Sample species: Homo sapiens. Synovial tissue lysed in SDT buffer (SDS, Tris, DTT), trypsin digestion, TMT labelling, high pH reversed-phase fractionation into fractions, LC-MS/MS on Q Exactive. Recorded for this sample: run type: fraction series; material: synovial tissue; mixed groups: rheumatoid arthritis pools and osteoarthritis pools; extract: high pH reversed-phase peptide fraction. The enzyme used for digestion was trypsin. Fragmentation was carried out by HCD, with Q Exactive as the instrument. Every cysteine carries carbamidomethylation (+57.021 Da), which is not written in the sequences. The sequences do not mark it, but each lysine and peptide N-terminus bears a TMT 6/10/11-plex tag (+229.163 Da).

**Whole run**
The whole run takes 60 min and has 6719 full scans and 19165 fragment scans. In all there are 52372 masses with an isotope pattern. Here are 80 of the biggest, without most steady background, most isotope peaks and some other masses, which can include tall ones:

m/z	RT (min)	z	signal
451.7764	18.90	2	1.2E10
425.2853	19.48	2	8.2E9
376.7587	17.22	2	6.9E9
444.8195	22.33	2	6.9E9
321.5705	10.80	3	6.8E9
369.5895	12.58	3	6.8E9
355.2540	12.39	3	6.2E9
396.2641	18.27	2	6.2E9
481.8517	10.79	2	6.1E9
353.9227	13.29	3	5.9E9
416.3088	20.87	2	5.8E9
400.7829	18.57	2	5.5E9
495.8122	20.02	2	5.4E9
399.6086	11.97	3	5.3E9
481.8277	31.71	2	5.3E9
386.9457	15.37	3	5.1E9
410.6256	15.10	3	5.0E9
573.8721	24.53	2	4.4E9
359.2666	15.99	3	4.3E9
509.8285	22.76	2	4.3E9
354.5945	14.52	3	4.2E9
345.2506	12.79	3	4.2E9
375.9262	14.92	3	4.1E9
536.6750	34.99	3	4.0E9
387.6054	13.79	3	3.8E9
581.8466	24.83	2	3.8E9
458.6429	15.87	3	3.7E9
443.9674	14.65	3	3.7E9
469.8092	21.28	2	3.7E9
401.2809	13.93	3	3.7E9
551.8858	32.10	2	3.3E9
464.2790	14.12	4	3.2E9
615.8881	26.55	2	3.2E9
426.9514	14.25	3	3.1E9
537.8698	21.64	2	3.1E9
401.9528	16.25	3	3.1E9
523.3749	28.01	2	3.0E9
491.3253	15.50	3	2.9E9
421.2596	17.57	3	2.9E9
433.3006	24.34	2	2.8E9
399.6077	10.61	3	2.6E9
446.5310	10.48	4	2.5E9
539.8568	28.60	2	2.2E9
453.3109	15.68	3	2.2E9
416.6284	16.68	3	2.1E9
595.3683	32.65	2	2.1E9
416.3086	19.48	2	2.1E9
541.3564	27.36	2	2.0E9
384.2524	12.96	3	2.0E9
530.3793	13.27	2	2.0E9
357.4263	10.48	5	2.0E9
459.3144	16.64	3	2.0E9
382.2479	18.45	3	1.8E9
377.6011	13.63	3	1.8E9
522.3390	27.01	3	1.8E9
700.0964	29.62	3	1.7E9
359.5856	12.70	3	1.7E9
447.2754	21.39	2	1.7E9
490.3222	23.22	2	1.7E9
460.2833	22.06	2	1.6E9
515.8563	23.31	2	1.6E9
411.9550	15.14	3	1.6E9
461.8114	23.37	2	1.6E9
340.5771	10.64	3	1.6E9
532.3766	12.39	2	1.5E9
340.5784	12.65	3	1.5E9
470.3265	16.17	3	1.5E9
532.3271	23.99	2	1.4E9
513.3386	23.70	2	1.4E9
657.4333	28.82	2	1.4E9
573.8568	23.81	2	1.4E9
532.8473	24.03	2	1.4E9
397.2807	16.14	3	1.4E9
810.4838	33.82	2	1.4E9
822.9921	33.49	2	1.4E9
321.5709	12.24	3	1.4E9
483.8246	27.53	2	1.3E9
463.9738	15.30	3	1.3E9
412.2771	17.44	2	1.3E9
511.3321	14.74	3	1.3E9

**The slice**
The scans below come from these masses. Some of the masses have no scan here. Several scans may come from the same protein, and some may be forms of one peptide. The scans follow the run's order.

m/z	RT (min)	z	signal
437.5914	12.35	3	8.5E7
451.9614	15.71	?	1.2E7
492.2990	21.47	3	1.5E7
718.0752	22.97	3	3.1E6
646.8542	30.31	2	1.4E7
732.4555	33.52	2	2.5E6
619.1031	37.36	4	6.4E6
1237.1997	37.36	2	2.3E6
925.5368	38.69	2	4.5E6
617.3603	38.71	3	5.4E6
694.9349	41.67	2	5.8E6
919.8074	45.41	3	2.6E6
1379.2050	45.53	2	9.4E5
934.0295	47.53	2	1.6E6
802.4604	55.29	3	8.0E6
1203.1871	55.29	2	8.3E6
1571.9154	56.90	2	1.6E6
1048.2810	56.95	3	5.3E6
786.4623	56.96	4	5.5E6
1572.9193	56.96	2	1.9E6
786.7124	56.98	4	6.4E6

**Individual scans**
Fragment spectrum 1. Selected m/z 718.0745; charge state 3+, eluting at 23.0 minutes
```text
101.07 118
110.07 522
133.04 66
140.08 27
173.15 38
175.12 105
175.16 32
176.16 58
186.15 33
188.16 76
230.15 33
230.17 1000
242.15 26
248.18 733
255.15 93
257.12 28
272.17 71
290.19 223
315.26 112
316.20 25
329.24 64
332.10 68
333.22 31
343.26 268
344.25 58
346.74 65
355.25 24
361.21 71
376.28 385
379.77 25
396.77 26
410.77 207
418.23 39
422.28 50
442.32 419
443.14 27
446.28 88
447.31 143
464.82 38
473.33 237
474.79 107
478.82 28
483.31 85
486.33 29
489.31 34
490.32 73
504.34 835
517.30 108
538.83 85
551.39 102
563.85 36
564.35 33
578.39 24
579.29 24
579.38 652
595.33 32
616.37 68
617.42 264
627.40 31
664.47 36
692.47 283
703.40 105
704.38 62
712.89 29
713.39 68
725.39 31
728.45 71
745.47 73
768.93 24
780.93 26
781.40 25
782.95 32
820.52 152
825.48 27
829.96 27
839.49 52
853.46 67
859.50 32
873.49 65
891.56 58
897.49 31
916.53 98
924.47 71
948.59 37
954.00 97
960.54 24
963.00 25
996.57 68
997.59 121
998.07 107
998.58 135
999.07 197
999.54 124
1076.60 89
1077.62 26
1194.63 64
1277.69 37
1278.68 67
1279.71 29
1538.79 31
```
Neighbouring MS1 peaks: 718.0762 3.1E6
Marked peaks: 376.28 [y1], 447.31 [y2], 504.34 [y3], 617.42 [y4], 745.47 [y5], 916.53 [y7], 343.26 [b1], 442.32 [b2], 579.38 [b3], 290.19 [b3++], 692.47 [b4], 346.74 [b4++], 820.52 [b5], 410.77 [b5++], 891.56 [b6], 446.28 [b6++], 948.59 [b7], 474.79 [b7++], 538.83 [b8++], 704.38 [b11++], 853.46 [b14++], 486.33 [y3-H2O], 728.45 [y5-NH3], 315.26 [a1], 551.39 [a3], 664.47 [a4], 242.15 [int IQ], 257.12 [int QAG], 332.10 [int CGN], 101.07 [imm Q], 110.07 [imm H], 133.04 [imm C(cam)], 230.17 [cleaved tag]
First choice: IVHIQAGQCGNQIGAK [low, 50%]; else IVHLQAGQCGNQIGAK [low, 50%]
These differ only by I and L, which have the same mass.
Source protein: Tubulin beta chain (TUBB, P07437) (or a close relative)

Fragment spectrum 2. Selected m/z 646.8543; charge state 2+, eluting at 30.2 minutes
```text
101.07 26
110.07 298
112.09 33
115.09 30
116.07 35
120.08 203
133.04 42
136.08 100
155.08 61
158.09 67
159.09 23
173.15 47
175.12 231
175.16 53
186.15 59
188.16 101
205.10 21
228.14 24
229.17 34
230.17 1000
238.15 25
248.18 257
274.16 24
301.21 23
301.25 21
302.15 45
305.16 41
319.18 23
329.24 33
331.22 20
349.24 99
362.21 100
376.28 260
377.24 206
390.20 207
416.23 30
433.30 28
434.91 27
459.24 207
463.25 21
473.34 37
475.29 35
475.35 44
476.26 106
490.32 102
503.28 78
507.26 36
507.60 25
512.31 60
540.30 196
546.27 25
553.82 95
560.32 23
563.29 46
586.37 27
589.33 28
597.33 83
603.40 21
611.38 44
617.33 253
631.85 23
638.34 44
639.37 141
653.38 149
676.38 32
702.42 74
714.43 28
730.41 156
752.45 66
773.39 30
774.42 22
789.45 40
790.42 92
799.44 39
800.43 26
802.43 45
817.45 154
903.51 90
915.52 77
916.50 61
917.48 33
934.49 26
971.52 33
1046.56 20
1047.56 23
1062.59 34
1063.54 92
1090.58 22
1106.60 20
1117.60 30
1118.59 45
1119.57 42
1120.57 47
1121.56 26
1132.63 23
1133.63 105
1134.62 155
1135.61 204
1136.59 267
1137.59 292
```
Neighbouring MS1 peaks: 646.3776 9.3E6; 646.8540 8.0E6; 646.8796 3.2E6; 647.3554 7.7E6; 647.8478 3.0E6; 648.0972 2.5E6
Marked peaks: 175.12 [y1], 476.26 [y4], 563.29 [y5], 676.38 [y6], 790.42 [y7], 903.51 [y8], 390.20 [b1], 503.28 [b2], 617.33 [b3], 730.41 [b4], 817.45 [b5], 971.52 [b7], 1118.59 [b8], 158.09 [y1-NH3], 305.16 [y2-NH3], 459.24 [y4-NH3], 546.27 [y5-NH3], 773.39 [y7-NH3], 799.44 [b5-H2O], 589.33 [a3], 702.42 [a4], 789.45 [a5], 638.34 [p-NH3++], 302.15 [int PGF], 112.09 [imm R-NH3], 120.08 [imm F], 133.04 [imm C(cam)], 230.17 [cleaved tag]
First choice: CINLSPGFR [very high, 99%]
Source protein: Thrombospondin-4 (THBS4, P35443)

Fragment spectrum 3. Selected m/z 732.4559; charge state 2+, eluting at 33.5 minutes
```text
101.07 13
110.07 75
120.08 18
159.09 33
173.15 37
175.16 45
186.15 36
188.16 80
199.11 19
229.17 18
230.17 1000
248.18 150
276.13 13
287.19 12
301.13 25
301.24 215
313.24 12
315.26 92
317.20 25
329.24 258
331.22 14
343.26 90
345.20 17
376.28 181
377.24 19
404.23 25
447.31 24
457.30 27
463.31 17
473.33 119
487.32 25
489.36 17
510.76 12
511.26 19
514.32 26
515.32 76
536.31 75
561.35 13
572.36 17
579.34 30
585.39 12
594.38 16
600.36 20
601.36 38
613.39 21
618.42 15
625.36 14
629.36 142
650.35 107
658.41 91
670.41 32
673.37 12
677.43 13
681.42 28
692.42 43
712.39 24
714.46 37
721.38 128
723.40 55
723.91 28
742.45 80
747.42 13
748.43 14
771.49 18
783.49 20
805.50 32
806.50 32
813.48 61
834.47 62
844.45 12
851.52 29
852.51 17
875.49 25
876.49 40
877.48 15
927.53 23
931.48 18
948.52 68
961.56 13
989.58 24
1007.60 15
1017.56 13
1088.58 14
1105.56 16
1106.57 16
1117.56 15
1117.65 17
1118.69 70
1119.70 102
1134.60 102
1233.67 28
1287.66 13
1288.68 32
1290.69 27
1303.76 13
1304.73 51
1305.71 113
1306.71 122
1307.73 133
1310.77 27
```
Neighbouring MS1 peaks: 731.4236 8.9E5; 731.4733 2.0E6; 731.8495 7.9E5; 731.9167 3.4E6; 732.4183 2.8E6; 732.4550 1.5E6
Marked peaks: 376.28 [y1], 447.31 [y2], 594.38 [y3], 681.42 [y4], 851.52 [y6], 1007.60 [y8], 329.24 [b1], 457.30 [b2], 514.32 [b3], 613.39 [b4], 670.41 [b5], 783.49 [b6], 1117.65 [y9-H2O], 852.51 [b7-H2O], 301.24 [a1], 585.39 [a4], 101.07 [imm Q], 120.08 [imm F], 230.17 [cleaved tag]
First choice: VQGVGISFAK [very high, 99%]
Source protein: Thrombospondin-4 (THBS4, P35443)

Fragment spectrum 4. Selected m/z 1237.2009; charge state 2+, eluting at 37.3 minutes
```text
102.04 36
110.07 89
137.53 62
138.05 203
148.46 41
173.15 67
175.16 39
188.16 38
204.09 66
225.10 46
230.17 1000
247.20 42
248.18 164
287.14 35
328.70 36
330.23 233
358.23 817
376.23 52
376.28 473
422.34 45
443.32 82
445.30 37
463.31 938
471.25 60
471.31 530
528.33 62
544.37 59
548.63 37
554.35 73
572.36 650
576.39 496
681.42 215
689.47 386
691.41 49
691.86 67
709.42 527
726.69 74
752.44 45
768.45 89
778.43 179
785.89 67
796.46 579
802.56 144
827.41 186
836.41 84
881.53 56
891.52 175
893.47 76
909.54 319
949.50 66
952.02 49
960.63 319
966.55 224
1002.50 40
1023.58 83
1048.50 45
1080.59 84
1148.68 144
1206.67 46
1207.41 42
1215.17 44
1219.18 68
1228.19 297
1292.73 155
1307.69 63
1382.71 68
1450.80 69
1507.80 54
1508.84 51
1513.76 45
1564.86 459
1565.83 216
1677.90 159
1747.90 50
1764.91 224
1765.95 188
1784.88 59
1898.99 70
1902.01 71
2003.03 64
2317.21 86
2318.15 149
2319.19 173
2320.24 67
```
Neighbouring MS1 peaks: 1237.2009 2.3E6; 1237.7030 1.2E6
Marked peaks: 376.28 [y1], 463.31 [y2], 576.39 [y3], 689.47 [y4], 802.56 [y5], 960.63 [y7], 1148.68 [y9], 1292.73 [y11], 1450.80 [y13], 1564.86 [y15], 1902.01 [y18], 358.23 [b1], 471.31 [b2], 572.36 [b3], 709.42 [b4], 796.46 [b5], 909.54 [b6], 966.55 [b7], 1023.58 [b8], 1080.59 [b9], 1382.71 [b13], 691.86 [b13++], 1513.76 [b14], 785.89 [b15++], 836.41 [b16++], 1784.88 [b17], 949.50 [b18++], 445.30 [y2-H2O], 554.35 [b3-H2O], 691.41 [b4-H2O], 778.43 [b5-H2O], 891.52 [b6-H2O], 1307.69 [b12-H2O], 827.41 [b16-H2O++], 330.23 [a1], 443.32 [a2], 544.37 [a3], 681.42 [a4], 768.45 [a5], 881.53 [a6], 1228.19 [p-H2O++], 225.10 [int HS], 110.07 [imm H], 230.17 [cleaved tag]
First choice: QLTHSLGGGTGSGMGTLLISK [low, 55%]; else QLTHSLGGGTGSGMGTLLLSK [low, 40%]
These differ only by I and L, which have the same mass.
Source protein: Tubulin beta chain (TUBB, P07437) (or a close relative)

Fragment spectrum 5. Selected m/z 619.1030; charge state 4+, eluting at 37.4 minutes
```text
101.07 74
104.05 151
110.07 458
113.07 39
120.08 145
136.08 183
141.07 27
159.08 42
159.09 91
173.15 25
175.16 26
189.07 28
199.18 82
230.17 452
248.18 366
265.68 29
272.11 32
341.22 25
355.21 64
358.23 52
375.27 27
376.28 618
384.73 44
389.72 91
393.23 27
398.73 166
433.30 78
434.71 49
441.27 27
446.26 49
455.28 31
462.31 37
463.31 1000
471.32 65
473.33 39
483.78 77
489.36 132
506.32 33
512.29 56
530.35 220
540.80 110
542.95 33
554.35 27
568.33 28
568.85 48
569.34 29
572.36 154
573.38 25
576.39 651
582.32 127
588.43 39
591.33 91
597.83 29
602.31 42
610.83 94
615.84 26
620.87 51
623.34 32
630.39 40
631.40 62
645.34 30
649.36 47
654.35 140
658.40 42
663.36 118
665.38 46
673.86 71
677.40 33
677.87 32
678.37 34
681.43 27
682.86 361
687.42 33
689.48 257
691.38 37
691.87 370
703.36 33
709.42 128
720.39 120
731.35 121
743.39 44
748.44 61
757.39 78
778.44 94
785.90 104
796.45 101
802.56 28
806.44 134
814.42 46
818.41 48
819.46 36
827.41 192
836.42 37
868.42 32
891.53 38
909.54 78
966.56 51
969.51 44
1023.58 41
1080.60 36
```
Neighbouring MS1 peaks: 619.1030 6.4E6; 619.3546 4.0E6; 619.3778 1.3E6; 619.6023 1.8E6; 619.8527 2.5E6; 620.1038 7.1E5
Marked peaks: 376.28 [y1], 463.31 [y2], 576.39 [y3], 689.48 [y4], 802.56 [y5], 358.23 [b1], 471.32 [b2], 572.36 [b3], 709.42 [b4], 355.21 [b4++], 796.45 [b5], 398.73 [b5++], 909.54 [b6], 455.28 [b6++], 966.56 [b7], 483.78 [b7++], 1023.58 [b8], 512.29 [b8++], 1080.60 [b9], 540.80 [b9++], 591.33 [b10++], 663.36 [b12++], 691.87 [b13++], 757.39 [b14++], 785.90 [b15++], 836.42 [b16++], 554.35 [b3-H2O], 778.44 [b5-H2O], 389.72 [b5-H2O++], 891.53 [b6-H2O], 582.32 [b10-H2O++], 610.83 [b11-H2O++], 654.35 [b12-H2O++], 682.86 [b13-H2O++], 827.41 [b16-H2O++], 681.43 [a4], 141.07 [int GT-H2O], 159.08 [int GT], 189.07 [int GM], 101.07 [imm Q], 104.05 [imm M], 110.07 [imm H], 230.17 [cleaved tag]
First choice: QLTHSLGGGTGSGMGTLLISK [low, 55%]; else QLTHSLGGGTGSGMGTLLLSK [low, 40%]
These differ only by I and L, which have the same mass.
Source protein: Tubulin beta chain (TUBB, P07437) (or a close relative)

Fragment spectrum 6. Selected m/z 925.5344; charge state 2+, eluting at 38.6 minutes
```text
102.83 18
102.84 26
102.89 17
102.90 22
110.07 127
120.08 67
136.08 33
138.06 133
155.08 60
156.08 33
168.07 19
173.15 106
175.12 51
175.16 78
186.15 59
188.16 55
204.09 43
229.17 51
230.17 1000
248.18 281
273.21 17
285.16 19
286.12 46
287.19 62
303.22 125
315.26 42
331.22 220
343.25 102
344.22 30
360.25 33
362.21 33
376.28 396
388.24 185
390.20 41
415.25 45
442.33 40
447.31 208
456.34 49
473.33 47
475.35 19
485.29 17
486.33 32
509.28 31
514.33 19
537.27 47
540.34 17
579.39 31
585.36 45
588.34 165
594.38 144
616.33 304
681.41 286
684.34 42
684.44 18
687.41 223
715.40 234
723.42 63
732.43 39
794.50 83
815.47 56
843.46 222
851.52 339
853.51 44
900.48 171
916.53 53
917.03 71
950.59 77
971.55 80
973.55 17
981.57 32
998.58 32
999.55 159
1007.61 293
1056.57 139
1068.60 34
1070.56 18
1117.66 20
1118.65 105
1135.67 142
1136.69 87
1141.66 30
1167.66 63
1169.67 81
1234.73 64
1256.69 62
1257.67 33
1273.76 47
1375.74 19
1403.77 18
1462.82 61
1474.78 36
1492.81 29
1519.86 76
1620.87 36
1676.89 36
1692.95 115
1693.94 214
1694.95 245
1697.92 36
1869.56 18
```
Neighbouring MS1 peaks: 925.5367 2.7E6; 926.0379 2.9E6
Against scan 3, the neutral mass is about 386.16 Da heavier. Recurring here: that scan's y1, y2, y3, y4, y6 and y8. Moved by the same mass: that scan's b1 to 715.40 (b5 here), b2 to 843.46 (b6 here), b3 to 900.48 (b7 here), b4 to 999.55 (b8 here), b5 to 1056.57 (b9 here).
Marked peaks: 376.28 [y1], 447.31 [y2], 594.38 [y3], 681.41 [y4], 794.50 [y5], 851.52 [y6], 950.59 [y7], 1007.61 [y8], 1135.67 [y9], 1234.73 [y10], 1462.82 [y12], 1519.86 [y13], 331.22 [b1], 388.24 [b2], 485.29 [b3], 616.33 [b4], 715.40 [b5], 843.46 [b6], 900.48 [b7], 999.55 [b8], 1056.57 [b9], 1169.67 [b10], 1256.69 [b11], 1403.77 [b12], 1117.66 [y9-H2O], 1118.65 [y9-NH3], 303.22 [a1], 360.25 [a2], 588.34 [a4], 687.41 [a5], 815.47 [a6], 1141.66 [a10], 916.53 [p-H2O++], 917.03 [p-NH3++], 155.08 [int GP], 285.16 [int VQG], 286.12 [int GPM], 120.08 [imm F], 230.17 [cleaved tag]
First choice: TGPMVQGVGISFAK [very high, 99%]
Source protein: Thrombospondin-4 (THBS4, P35443)

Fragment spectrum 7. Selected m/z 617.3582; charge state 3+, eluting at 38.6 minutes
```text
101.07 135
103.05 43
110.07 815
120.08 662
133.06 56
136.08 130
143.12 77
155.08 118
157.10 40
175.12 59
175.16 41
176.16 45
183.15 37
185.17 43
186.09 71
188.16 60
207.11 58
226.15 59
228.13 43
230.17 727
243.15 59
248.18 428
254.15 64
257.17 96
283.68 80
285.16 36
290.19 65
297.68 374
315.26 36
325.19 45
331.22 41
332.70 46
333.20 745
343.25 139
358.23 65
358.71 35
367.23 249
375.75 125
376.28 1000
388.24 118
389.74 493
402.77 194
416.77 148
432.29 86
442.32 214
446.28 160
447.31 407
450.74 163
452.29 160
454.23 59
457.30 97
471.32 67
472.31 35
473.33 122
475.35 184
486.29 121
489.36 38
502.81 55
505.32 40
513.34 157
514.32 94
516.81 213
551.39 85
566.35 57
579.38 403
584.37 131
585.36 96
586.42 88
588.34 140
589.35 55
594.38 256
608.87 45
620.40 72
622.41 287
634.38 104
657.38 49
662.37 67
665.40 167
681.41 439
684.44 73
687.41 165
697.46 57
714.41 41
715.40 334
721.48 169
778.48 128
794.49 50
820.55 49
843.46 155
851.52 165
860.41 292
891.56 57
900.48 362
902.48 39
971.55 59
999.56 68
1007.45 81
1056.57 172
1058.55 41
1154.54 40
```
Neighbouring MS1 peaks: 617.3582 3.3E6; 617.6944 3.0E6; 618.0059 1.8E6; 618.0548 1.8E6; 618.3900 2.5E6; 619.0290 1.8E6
Same neutral mass as scan 6, in a different charge state and at about the same time. Shared peaks include scan 6's b8, b9, y1, y2, y3, y4, y5 and y6.
Marked peaks: 376.28 [y1], 447.31 [y2], 594.38 [y3], 681.41 [y4], 794.49 [y5], 851.52 [y6], 331.22 [b1], 388.24 [b2], 715.40 [b5], 843.46 [b6], 900.48 [b7], 999.56 [b8], 1056.57 [b9], 332.70 [y4-NH3++], 608.87 [y10-H2O++], 457.30 [a3], 687.41 [a5], 971.55 [a8], 285.16 [int VQG], 101.07 [imm Q], 120.08 [imm F], 230.17 [cleaved tag]
First choice: TGPMVQGVGISFAK [very high, 99%]
Source protein: Thrombospondin-4 (THBS4, P35443)

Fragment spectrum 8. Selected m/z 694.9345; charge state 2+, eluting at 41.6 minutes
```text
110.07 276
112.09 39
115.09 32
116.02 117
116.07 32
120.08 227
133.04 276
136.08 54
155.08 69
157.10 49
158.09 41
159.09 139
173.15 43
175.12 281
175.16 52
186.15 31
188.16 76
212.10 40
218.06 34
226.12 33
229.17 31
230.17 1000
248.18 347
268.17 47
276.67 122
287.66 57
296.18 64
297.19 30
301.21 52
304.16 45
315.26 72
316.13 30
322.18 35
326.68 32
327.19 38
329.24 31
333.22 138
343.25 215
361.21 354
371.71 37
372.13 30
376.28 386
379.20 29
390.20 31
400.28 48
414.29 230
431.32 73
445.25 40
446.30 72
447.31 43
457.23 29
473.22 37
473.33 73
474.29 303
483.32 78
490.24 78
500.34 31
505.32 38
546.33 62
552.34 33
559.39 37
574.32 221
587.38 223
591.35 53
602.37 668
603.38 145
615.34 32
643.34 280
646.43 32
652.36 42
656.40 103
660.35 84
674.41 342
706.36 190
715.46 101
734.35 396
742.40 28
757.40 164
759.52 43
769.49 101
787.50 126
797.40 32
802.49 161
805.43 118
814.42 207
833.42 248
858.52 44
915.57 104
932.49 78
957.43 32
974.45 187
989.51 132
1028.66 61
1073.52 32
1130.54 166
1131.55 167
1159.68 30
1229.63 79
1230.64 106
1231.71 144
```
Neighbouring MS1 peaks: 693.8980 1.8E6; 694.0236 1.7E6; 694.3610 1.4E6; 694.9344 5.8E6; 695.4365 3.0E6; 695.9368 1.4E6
Marked peaks: 376.28 [y1], 505.32 [y2], 602.37 [y3], 715.46 [y4], 802.49 [y5], 915.57 [y6], 1028.66 [y7], 361.21 [b1], 474.29 [b2], 587.38 [b3], 674.41 [b4], 787.50 [b5], 656.40 [b4-H2O], 769.49 [b5-H2O], 333.22 [a1], 446.30 [a2], 559.39 [a3], 230.17 [cleaved tag]
First choice: MLLSLPEK [very high, 99%]
Source protein: Cell cycle and apoptosis regulator protein 2 (CCAR2, Q8N163)

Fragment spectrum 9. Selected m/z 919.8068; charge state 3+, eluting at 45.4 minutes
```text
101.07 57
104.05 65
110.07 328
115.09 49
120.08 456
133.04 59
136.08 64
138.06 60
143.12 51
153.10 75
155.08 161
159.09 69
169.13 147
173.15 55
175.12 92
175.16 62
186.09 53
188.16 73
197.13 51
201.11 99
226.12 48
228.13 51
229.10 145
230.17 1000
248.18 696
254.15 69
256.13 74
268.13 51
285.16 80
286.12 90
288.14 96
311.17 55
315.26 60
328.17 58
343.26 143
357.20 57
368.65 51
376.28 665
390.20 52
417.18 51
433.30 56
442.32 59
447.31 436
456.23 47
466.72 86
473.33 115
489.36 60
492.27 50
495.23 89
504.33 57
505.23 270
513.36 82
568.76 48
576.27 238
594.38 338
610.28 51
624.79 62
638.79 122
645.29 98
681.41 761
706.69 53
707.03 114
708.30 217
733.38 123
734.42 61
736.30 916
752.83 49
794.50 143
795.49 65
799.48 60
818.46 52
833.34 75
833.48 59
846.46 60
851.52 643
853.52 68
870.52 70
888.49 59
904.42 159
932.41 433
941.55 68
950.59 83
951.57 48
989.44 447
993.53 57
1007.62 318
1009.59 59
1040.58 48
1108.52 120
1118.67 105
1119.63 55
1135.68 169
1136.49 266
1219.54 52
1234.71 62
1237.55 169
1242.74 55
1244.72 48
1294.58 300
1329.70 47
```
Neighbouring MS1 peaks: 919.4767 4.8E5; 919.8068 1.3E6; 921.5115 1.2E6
Marked peaks: 376.28 [y1], 447.31 [y2], 594.38 [y3], 681.41 [y4], 794.50 [y5], 851.52 [y6], 950.59 [y7], 1007.62 [y8], 1135.68 [y9], 390.20 [b1], 505.23 [b2], 576.27 [b3], 736.30 [b4], 833.34 [b5], 932.41 [b6], 989.44 [b7], 1237.55 [b9], 1294.58 [b10], 1219.54 [b9-H2O], 708.30 [a4], 904.42 [a6], 155.08 [int GP], 169.13 [int PV-CO], 186.09 [int QG], 197.13 [int PV], 201.11 [int PM-CO], 228.13 [int VQ], 229.10 [int PM], 254.15 [int PVG], 256.13 [int TGP], 285.16 [int VQG], 286.12 [int GPM], 328.17 [int PMV], 456.23 [int PMVQ], 101.07 [imm Q], 104.05 [imm M], 120.08 [imm F], 133.04 [imm C(cam)], 230.17 [cleaved tag]
First choice: CDACPVGFTGPMVQGVGISFAK selected as M+1 [very high, 99%]
Source protein: Thrombospondin-4 (THBS4, P35443)

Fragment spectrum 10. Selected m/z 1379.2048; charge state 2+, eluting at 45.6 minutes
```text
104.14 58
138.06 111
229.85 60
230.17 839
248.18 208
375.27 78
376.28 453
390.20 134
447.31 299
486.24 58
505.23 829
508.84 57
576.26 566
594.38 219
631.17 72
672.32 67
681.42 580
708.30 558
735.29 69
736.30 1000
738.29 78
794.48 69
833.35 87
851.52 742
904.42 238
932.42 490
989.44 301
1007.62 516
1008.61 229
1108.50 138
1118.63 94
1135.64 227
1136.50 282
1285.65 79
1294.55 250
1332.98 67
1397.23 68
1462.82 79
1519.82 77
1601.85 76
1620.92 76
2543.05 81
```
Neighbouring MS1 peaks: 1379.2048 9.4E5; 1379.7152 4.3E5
Marked peaks: 376.28 [y1], 447.31 [y2], 594.38 [y3], 681.42 [y4], 851.52 [y6], 1007.62 [y8], 1462.82 [y12], 1620.92 [y14], 390.20 [b1], 505.23 [b2], 576.26 [b3], 736.30 [b4], 833.35 [b5], 932.42 [b6], 989.44 [b7], 1136.50 [b8], 1118.63 [y9-NH3], 708.30 [a4], 904.42 [a6], 230.17 [cleaved tag]
First choice: CDACPVGFTGPMVQGVGISFAK selected as M+1 [very high, 99%]
Source protein: Thrombospondin-4 (THBS4, P35443)

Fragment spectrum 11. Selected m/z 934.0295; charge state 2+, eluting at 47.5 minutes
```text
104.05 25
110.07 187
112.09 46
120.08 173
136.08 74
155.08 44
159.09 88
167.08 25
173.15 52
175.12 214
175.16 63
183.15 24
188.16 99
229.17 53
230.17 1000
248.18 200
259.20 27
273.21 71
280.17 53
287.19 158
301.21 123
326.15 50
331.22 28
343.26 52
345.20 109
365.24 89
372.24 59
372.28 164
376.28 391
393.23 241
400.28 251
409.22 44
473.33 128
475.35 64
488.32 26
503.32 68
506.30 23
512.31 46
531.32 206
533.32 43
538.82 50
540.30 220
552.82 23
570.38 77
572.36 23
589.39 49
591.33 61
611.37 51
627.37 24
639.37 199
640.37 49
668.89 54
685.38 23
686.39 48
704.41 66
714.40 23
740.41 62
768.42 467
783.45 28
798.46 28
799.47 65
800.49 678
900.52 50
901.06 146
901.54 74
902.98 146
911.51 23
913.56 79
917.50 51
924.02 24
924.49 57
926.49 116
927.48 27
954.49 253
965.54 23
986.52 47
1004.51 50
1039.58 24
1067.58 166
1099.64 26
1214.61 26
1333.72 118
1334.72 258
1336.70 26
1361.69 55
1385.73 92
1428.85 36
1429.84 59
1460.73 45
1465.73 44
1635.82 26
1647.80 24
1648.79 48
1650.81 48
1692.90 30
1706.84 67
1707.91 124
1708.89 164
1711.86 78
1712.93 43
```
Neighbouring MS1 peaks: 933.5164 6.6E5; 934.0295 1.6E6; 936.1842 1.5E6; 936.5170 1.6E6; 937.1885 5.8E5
Marked peaks: 376.28 [y1], 475.35 [y2], 589.39 [y3], 800.49 [y5], 913.56 [y6], 1099.64 [y7], 393.23 [b1], 540.30 [b2], 639.37 [b3], 768.42 [b4], 954.49 [b5], 1067.58 [b6], 572.36 [y3-NH3], 783.45 [y5-NH3], 365.24 [a1], 512.31 [a2], 611.37 [a3], 740.41 [a4], 926.49 [a5], 1039.58 [a6], 326.15 [int PNN], 120.08 [imm F], 136.08 [imm Y], 159.09 [imm W], 230.17 [cleaved tag]
First choice: YFVEWIPNNVK [very high, 99%]
Source protein: Tubulin beta chain (TUBB, P07437) (or a close relative)

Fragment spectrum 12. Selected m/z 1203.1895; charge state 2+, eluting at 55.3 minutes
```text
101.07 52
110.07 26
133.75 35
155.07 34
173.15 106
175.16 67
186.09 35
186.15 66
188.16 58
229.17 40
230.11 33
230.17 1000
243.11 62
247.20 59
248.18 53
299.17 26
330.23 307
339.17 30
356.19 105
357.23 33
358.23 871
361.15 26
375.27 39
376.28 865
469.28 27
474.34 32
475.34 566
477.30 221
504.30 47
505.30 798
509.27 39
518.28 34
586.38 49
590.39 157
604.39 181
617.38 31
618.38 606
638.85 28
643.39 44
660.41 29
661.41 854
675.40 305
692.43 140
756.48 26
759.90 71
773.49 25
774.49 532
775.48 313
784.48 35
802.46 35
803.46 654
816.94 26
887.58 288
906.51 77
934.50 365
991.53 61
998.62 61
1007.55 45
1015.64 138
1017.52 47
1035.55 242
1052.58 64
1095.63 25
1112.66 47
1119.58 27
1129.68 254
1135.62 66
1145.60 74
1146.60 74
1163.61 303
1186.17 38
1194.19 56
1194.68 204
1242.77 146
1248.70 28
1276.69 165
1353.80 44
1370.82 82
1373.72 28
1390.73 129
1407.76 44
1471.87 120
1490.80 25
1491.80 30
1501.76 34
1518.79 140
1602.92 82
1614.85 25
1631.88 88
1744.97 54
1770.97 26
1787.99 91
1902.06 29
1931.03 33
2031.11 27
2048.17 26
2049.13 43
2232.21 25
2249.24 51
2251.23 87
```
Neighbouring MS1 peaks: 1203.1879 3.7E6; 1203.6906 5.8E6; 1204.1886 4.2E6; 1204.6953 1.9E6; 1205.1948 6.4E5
Marked peaks: 376.28 [y1], 475.34 [y2], 604.39 [y3], 661.41 [y4], 774.49 [y5], 887.58 [y6], 1015.64 [y7], 1129.68 [y8], 1242.77 [y9], 1370.82 [y10], 1471.87 [y11], 1602.92 [y12], 1787.99 [y14], 358.23 [b1], 505.30 [b2], 618.38 [b3], 675.40 [b4], 803.46 [b5], 934.50 [b6], 1035.55 [b7], 1163.61 [b8], 1276.69 [b9], 1390.73 [b10], 1518.79 [b11], 1631.88 [b12], 1744.97 [b13], 1931.03 [b15], 586.38 [y3-H2O], 643.39 [y4-H2O], 756.48 [y5-H2O], 1112.66 [y8-NH3], 1353.80 [y10-NH3], 1770.97 [y14-NH3], 2031.11 [y16-NH3], 1145.60 [b8-H2O], 1373.72 [b10-NH3], 1501.76 [b11-NH3], 1614.85 [b12-NH3], 330.23 [a1], 477.30 [a2], 590.39 [a3], 906.51 [a6], 1007.55 [a7], 1135.62 [a8], 1248.70 [a9], 1490.80 [a11], 1194.68 [p-NH3++], 186.09 [int GQ], 230.11 [int TQ], 243.11 [int NQ], 299.17 [int LGQ], 356.19 [int QLN], 361.15 [int QMT], 469.28 [int LNQL], 101.07 [imm Q], 230.17 [cleaved tag], 1146.60 [b8-H2O iso1], 1491.80 [a11 iso1]
First choice: QFLGQMTQLNQLLGEVK [very high, 99%]
Source protein: Thrombospondin-4 (THBS4, P35443)

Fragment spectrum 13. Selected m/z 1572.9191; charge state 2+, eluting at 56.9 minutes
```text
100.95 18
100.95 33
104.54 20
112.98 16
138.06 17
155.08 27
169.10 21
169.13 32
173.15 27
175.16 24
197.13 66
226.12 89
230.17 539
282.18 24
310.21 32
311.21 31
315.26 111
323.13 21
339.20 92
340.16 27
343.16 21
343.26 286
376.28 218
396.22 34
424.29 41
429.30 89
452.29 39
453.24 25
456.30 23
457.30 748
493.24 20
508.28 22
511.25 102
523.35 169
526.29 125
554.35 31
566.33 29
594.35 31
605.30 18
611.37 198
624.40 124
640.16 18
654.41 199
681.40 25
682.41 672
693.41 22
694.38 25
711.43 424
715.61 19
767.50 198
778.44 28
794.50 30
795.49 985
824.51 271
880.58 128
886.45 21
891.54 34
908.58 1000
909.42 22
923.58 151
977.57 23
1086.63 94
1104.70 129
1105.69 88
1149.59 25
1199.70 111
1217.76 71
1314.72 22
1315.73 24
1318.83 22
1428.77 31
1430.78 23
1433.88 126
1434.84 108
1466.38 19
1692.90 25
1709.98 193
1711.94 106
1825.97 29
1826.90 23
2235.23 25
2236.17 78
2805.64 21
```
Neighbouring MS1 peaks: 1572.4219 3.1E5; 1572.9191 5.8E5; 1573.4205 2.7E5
Marked peaks: 376.28 [y1], 523.35 [y2], 624.40 [y3], 711.43 [y4], 824.51 [y5], 923.58 [y6], 1086.63 [y7], 1199.70 [y8], 1709.98 [y13], 2235.23 [y18], 343.26 [b1], 457.30 [b2], 554.35 [b3], 611.37 [b4], 682.41 [b5], 795.49 [b6], 908.58 [b7], 1104.70 [b9], 1217.76 [b10], 1318.83 [b11], 1433.88 [b12], 693.41 [y4-H2O], 594.35 [b4-NH3], 891.54 [b7-NH3], 315.26 [a1], 429.30 [a2], 654.41 [a5], 767.50 [a6], 880.58 [a7], 155.08 [int PG], 169.10 [int PA], 169.13 [int PV-CO], 197.13 [int PV], 226.12 [int PGA], 282.18 [int PAL], 310.21 [int LPV], 339.20 [int PGAL], 340.16 [int NPGA], 343.16 [int LND], 396.22 [int PALN], 452.29 [int PGALL], 511.25 [int PALND], 526.29 [int PVLTD], 230.17 [cleaved tag]
First choice: LNPGALLPVLTDPALNDLYVISTFK selected as M+2 [very high, 99%]
Source protein: Thrombospondin-4 (THBS4, P35443)

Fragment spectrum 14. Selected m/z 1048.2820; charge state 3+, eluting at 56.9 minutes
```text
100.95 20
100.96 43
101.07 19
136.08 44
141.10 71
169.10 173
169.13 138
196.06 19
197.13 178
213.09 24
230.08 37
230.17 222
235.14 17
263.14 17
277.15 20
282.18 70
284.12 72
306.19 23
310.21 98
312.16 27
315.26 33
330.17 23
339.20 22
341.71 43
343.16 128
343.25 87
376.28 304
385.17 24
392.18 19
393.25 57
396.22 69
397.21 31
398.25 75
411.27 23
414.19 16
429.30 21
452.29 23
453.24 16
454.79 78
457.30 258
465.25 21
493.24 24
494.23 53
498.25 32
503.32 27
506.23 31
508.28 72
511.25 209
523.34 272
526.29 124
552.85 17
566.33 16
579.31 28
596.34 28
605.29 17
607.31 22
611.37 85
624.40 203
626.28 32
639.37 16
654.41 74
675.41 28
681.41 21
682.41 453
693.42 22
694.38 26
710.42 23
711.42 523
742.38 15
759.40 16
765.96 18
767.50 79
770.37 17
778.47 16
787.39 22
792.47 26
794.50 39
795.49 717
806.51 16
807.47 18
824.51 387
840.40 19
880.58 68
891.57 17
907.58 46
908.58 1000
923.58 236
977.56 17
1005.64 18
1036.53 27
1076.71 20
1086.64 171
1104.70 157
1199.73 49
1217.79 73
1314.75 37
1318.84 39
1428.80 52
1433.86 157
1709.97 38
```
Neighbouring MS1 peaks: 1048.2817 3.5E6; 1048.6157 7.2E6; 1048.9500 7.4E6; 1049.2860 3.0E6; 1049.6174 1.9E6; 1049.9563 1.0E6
Marked peaks: 376.28 [y1], 523.34 [y2], 624.40 [y3], 711.42 [y4], 824.51 [y5], 923.58 [y6], 1086.64 [y7], 1199.73 [y8], 1314.75 [y9], 1428.80 [y10], 1709.97 [y13], 343.25 [b1], 457.30 [b2], 611.37 [b4], 682.41 [b5], 795.49 [b6], 908.58 [b7], 1005.64 [b8], 1104.70 [b9], 1217.79 [b10], 1318.84 [b11], 1433.86 [b12], 693.42 [y4-H2O], 778.47 [b6-NH3], 315.26 [a1], 429.30 [a2], 654.41 [a5], 767.50 [a6], 880.58 [a7], 1076.71 [a9], 141.10 [int PA-CO], 169.10 [int PA], 169.13 [int PV-CO], 197.13 [int PV], 213.09 [int DP], 230.08 [int ND], 235.14 [int YV-CO], 263.14 [int YV], 277.15 [int LY], 282.18 [int PAL], 284.12 [int DPA], 310.21 [int LPV], 312.16 [int LTD-H2O], 330.17 [int LTD], 339.20 [int PGAL], 343.16 [int LND], 385.17 [int TDPA], 392.18 [int DLY], 396.22 [int PALN], 397.21 [int DPAL], 452.29 [int PGALL], 506.23 [int NDLY], 511.25 [int PALND], 526.29 [int PVLTD], 136.08 [imm Y], 230.17 [cleaved tag]
First choice: LNPGALLPVLTDPALNDLYVISTFK [very high, 99%]
Source protein: Thrombospondin-4 (THBS4, P35443)

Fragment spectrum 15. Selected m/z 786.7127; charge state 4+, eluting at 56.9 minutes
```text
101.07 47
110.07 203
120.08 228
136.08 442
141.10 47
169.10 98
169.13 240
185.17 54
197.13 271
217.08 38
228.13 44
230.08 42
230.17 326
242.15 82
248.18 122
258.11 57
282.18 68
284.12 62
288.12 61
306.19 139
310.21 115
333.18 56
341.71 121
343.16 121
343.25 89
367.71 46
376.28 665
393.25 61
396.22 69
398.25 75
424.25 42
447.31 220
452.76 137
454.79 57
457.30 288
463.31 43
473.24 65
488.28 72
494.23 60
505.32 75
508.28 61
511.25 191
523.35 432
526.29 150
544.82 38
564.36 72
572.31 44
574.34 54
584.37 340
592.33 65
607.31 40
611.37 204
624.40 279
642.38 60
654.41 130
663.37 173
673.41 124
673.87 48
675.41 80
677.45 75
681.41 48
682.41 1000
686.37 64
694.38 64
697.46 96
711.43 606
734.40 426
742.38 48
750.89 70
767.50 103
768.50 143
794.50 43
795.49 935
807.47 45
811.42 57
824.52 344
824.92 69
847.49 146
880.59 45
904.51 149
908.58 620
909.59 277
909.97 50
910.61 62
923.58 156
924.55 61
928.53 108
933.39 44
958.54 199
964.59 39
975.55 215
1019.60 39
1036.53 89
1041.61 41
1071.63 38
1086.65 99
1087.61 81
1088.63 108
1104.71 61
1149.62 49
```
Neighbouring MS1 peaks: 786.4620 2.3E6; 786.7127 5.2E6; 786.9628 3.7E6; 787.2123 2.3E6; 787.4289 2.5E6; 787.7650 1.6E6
Marked peaks: 376.28 [y1], 523.35 [y2], 624.40 [y3], 711.43 [y4], 923.58 [y6], 1086.65 [y7], 343.25 [b1], 457.30 [b2], 611.37 [b4], 682.41 [b5], 795.49 [b6], 908.58 [b7], 1104.71 [b9], 654.41 [a5], 767.50 [a6], 880.59 [a7], 141.10 [int PA-CO], 169.10 [int PA], 169.13 [int PV-CO], 197.13 [int PV], 217.08 [int TD], 228.13 [int LN], 230.08 [int ND], 242.15 [int GAL], 282.18 [int PAL], 284.12 [int DPA], 310.21 [int LPV], 343.16 [int LND], 396.22 [int PALN], 511.25 [int PALND], 526.29 [int PVLTD], 120.08 [imm F], 136.08 [imm Y], 230.17 [cleaved tag]
First choice: LNPGALLPVLTDPALNDLYVISTFK selected as M+1 [very high, 98%]
Source protein: Thrombospondin-4 (THBS4, P35443)

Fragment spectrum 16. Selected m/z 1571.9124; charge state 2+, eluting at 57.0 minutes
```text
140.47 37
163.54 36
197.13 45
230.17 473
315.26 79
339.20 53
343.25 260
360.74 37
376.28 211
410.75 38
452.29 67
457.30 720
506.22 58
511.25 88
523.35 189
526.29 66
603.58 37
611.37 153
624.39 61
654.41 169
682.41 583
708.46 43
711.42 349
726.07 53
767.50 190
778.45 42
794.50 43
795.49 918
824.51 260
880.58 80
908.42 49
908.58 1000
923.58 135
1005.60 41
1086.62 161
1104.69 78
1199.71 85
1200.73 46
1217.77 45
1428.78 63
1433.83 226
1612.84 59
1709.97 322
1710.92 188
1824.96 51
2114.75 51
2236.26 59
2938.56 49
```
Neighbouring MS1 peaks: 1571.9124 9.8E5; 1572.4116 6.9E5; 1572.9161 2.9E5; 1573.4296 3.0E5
The same neutral mass as scan 14, in a different charge state and at about the same time. The peaks in common include that scan's y2, y3, y4, y5, y6, y8, y10 and y13.
Marked peaks: 376.28 [y1], 523.35 [y2], 624.39 [y3], 711.42 [y4], 824.51 [y5], 923.58 [y6], 1199.71 [y8], 1428.78 [y10], 1709.97 [y13], 1824.96 [y14], 343.25 [b1], 457.30 [b2], 611.37 [b4], 682.41 [b5], 795.49 [b6], 908.58 [b7], 1104.69 [b9], 1217.77 [b10], 778.45 [b6-NH3], 1200.73 [b10-NH3], 315.26 [a1], 654.41 [a5], 767.50 [a6], 880.58 [a7], 197.13 [int PV], 339.20 [int PGAL], 452.29 [int PGALL], 506.22 [int NDLY], 511.25 [int PALND], 526.29 [int PVLTD], 230.17 [cleaved tag]
First choice: LNPGALLPVLTDPALNDLYVISTFK [very high, 99%]
Source protein: Thrombospondin-4 (THBS4, P35443)

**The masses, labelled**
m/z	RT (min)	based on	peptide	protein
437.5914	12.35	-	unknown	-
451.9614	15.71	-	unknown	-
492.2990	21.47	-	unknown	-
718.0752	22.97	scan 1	IVHIQAGQCGNQIGAK (I or L uncertain)	TUBB (or a close relative)
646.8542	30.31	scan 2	CINLSPGFR	THBS4
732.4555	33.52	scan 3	VQGVGISFAK	THBS4
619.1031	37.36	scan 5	QLTHSLGGGTGSGMGTLLISK (I or L uncertain)	TUBB (or a close relative)
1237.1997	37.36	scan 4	QLTHSLGGGTGSGMGTLLISK (I or L uncertain)	TUBB (or a close relative)
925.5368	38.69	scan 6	TGPMVQGVGISFAK	THBS4
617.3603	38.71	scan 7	TGPMVQGVGISFAK	THBS4
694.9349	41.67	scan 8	MLLSLPEK	CCAR2
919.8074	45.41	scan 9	CDACPVGFTGPMVQGVGISFAK selected as M+1	THBS4
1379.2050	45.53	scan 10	CDACPVGFTGPMVQGVGISFAK selected as M+1	THBS4
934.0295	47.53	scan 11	YFVEWIPNNVK	TUBB (or a close relative)
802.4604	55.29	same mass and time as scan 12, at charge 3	QFLGQMTQLNQLLGEVK	THBS4
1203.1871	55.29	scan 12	QFLGQMTQLNQLLGEVK	THBS4
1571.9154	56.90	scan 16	LNPGALLPVLTDPALNDLYVISTFK	THBS4
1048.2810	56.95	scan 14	LNPGALLPVLTDPALNDLYVISTFK	THBS4
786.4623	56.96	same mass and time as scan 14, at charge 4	LNPGALLPVLTDPALNDLYVISTFK	THBS4
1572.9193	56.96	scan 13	LNPGALLPVLTDPALNDLYVISTFK selected as M+2	THBS4
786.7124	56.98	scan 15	LNPGALLPVLTDPALNDLYVISTFK selected as M+1	THBS4

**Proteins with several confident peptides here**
- Scans 1, 4, 5 and 11: 3 peptides of Tubulin beta chain (TUBB, P07437). These scans cover residues 4-19, 134-154 and 340-350 of its 444 residues. Each could also come from a close relative.
- Scans 2, 3, 6, 7, 9, 10, 12, 13, 14, 15 and 16: 6 peptides of Thrombospondin-4 (THBS4, P35443). These scans cover residues 41-65, 222-238 and 341-371 of its 961 residues.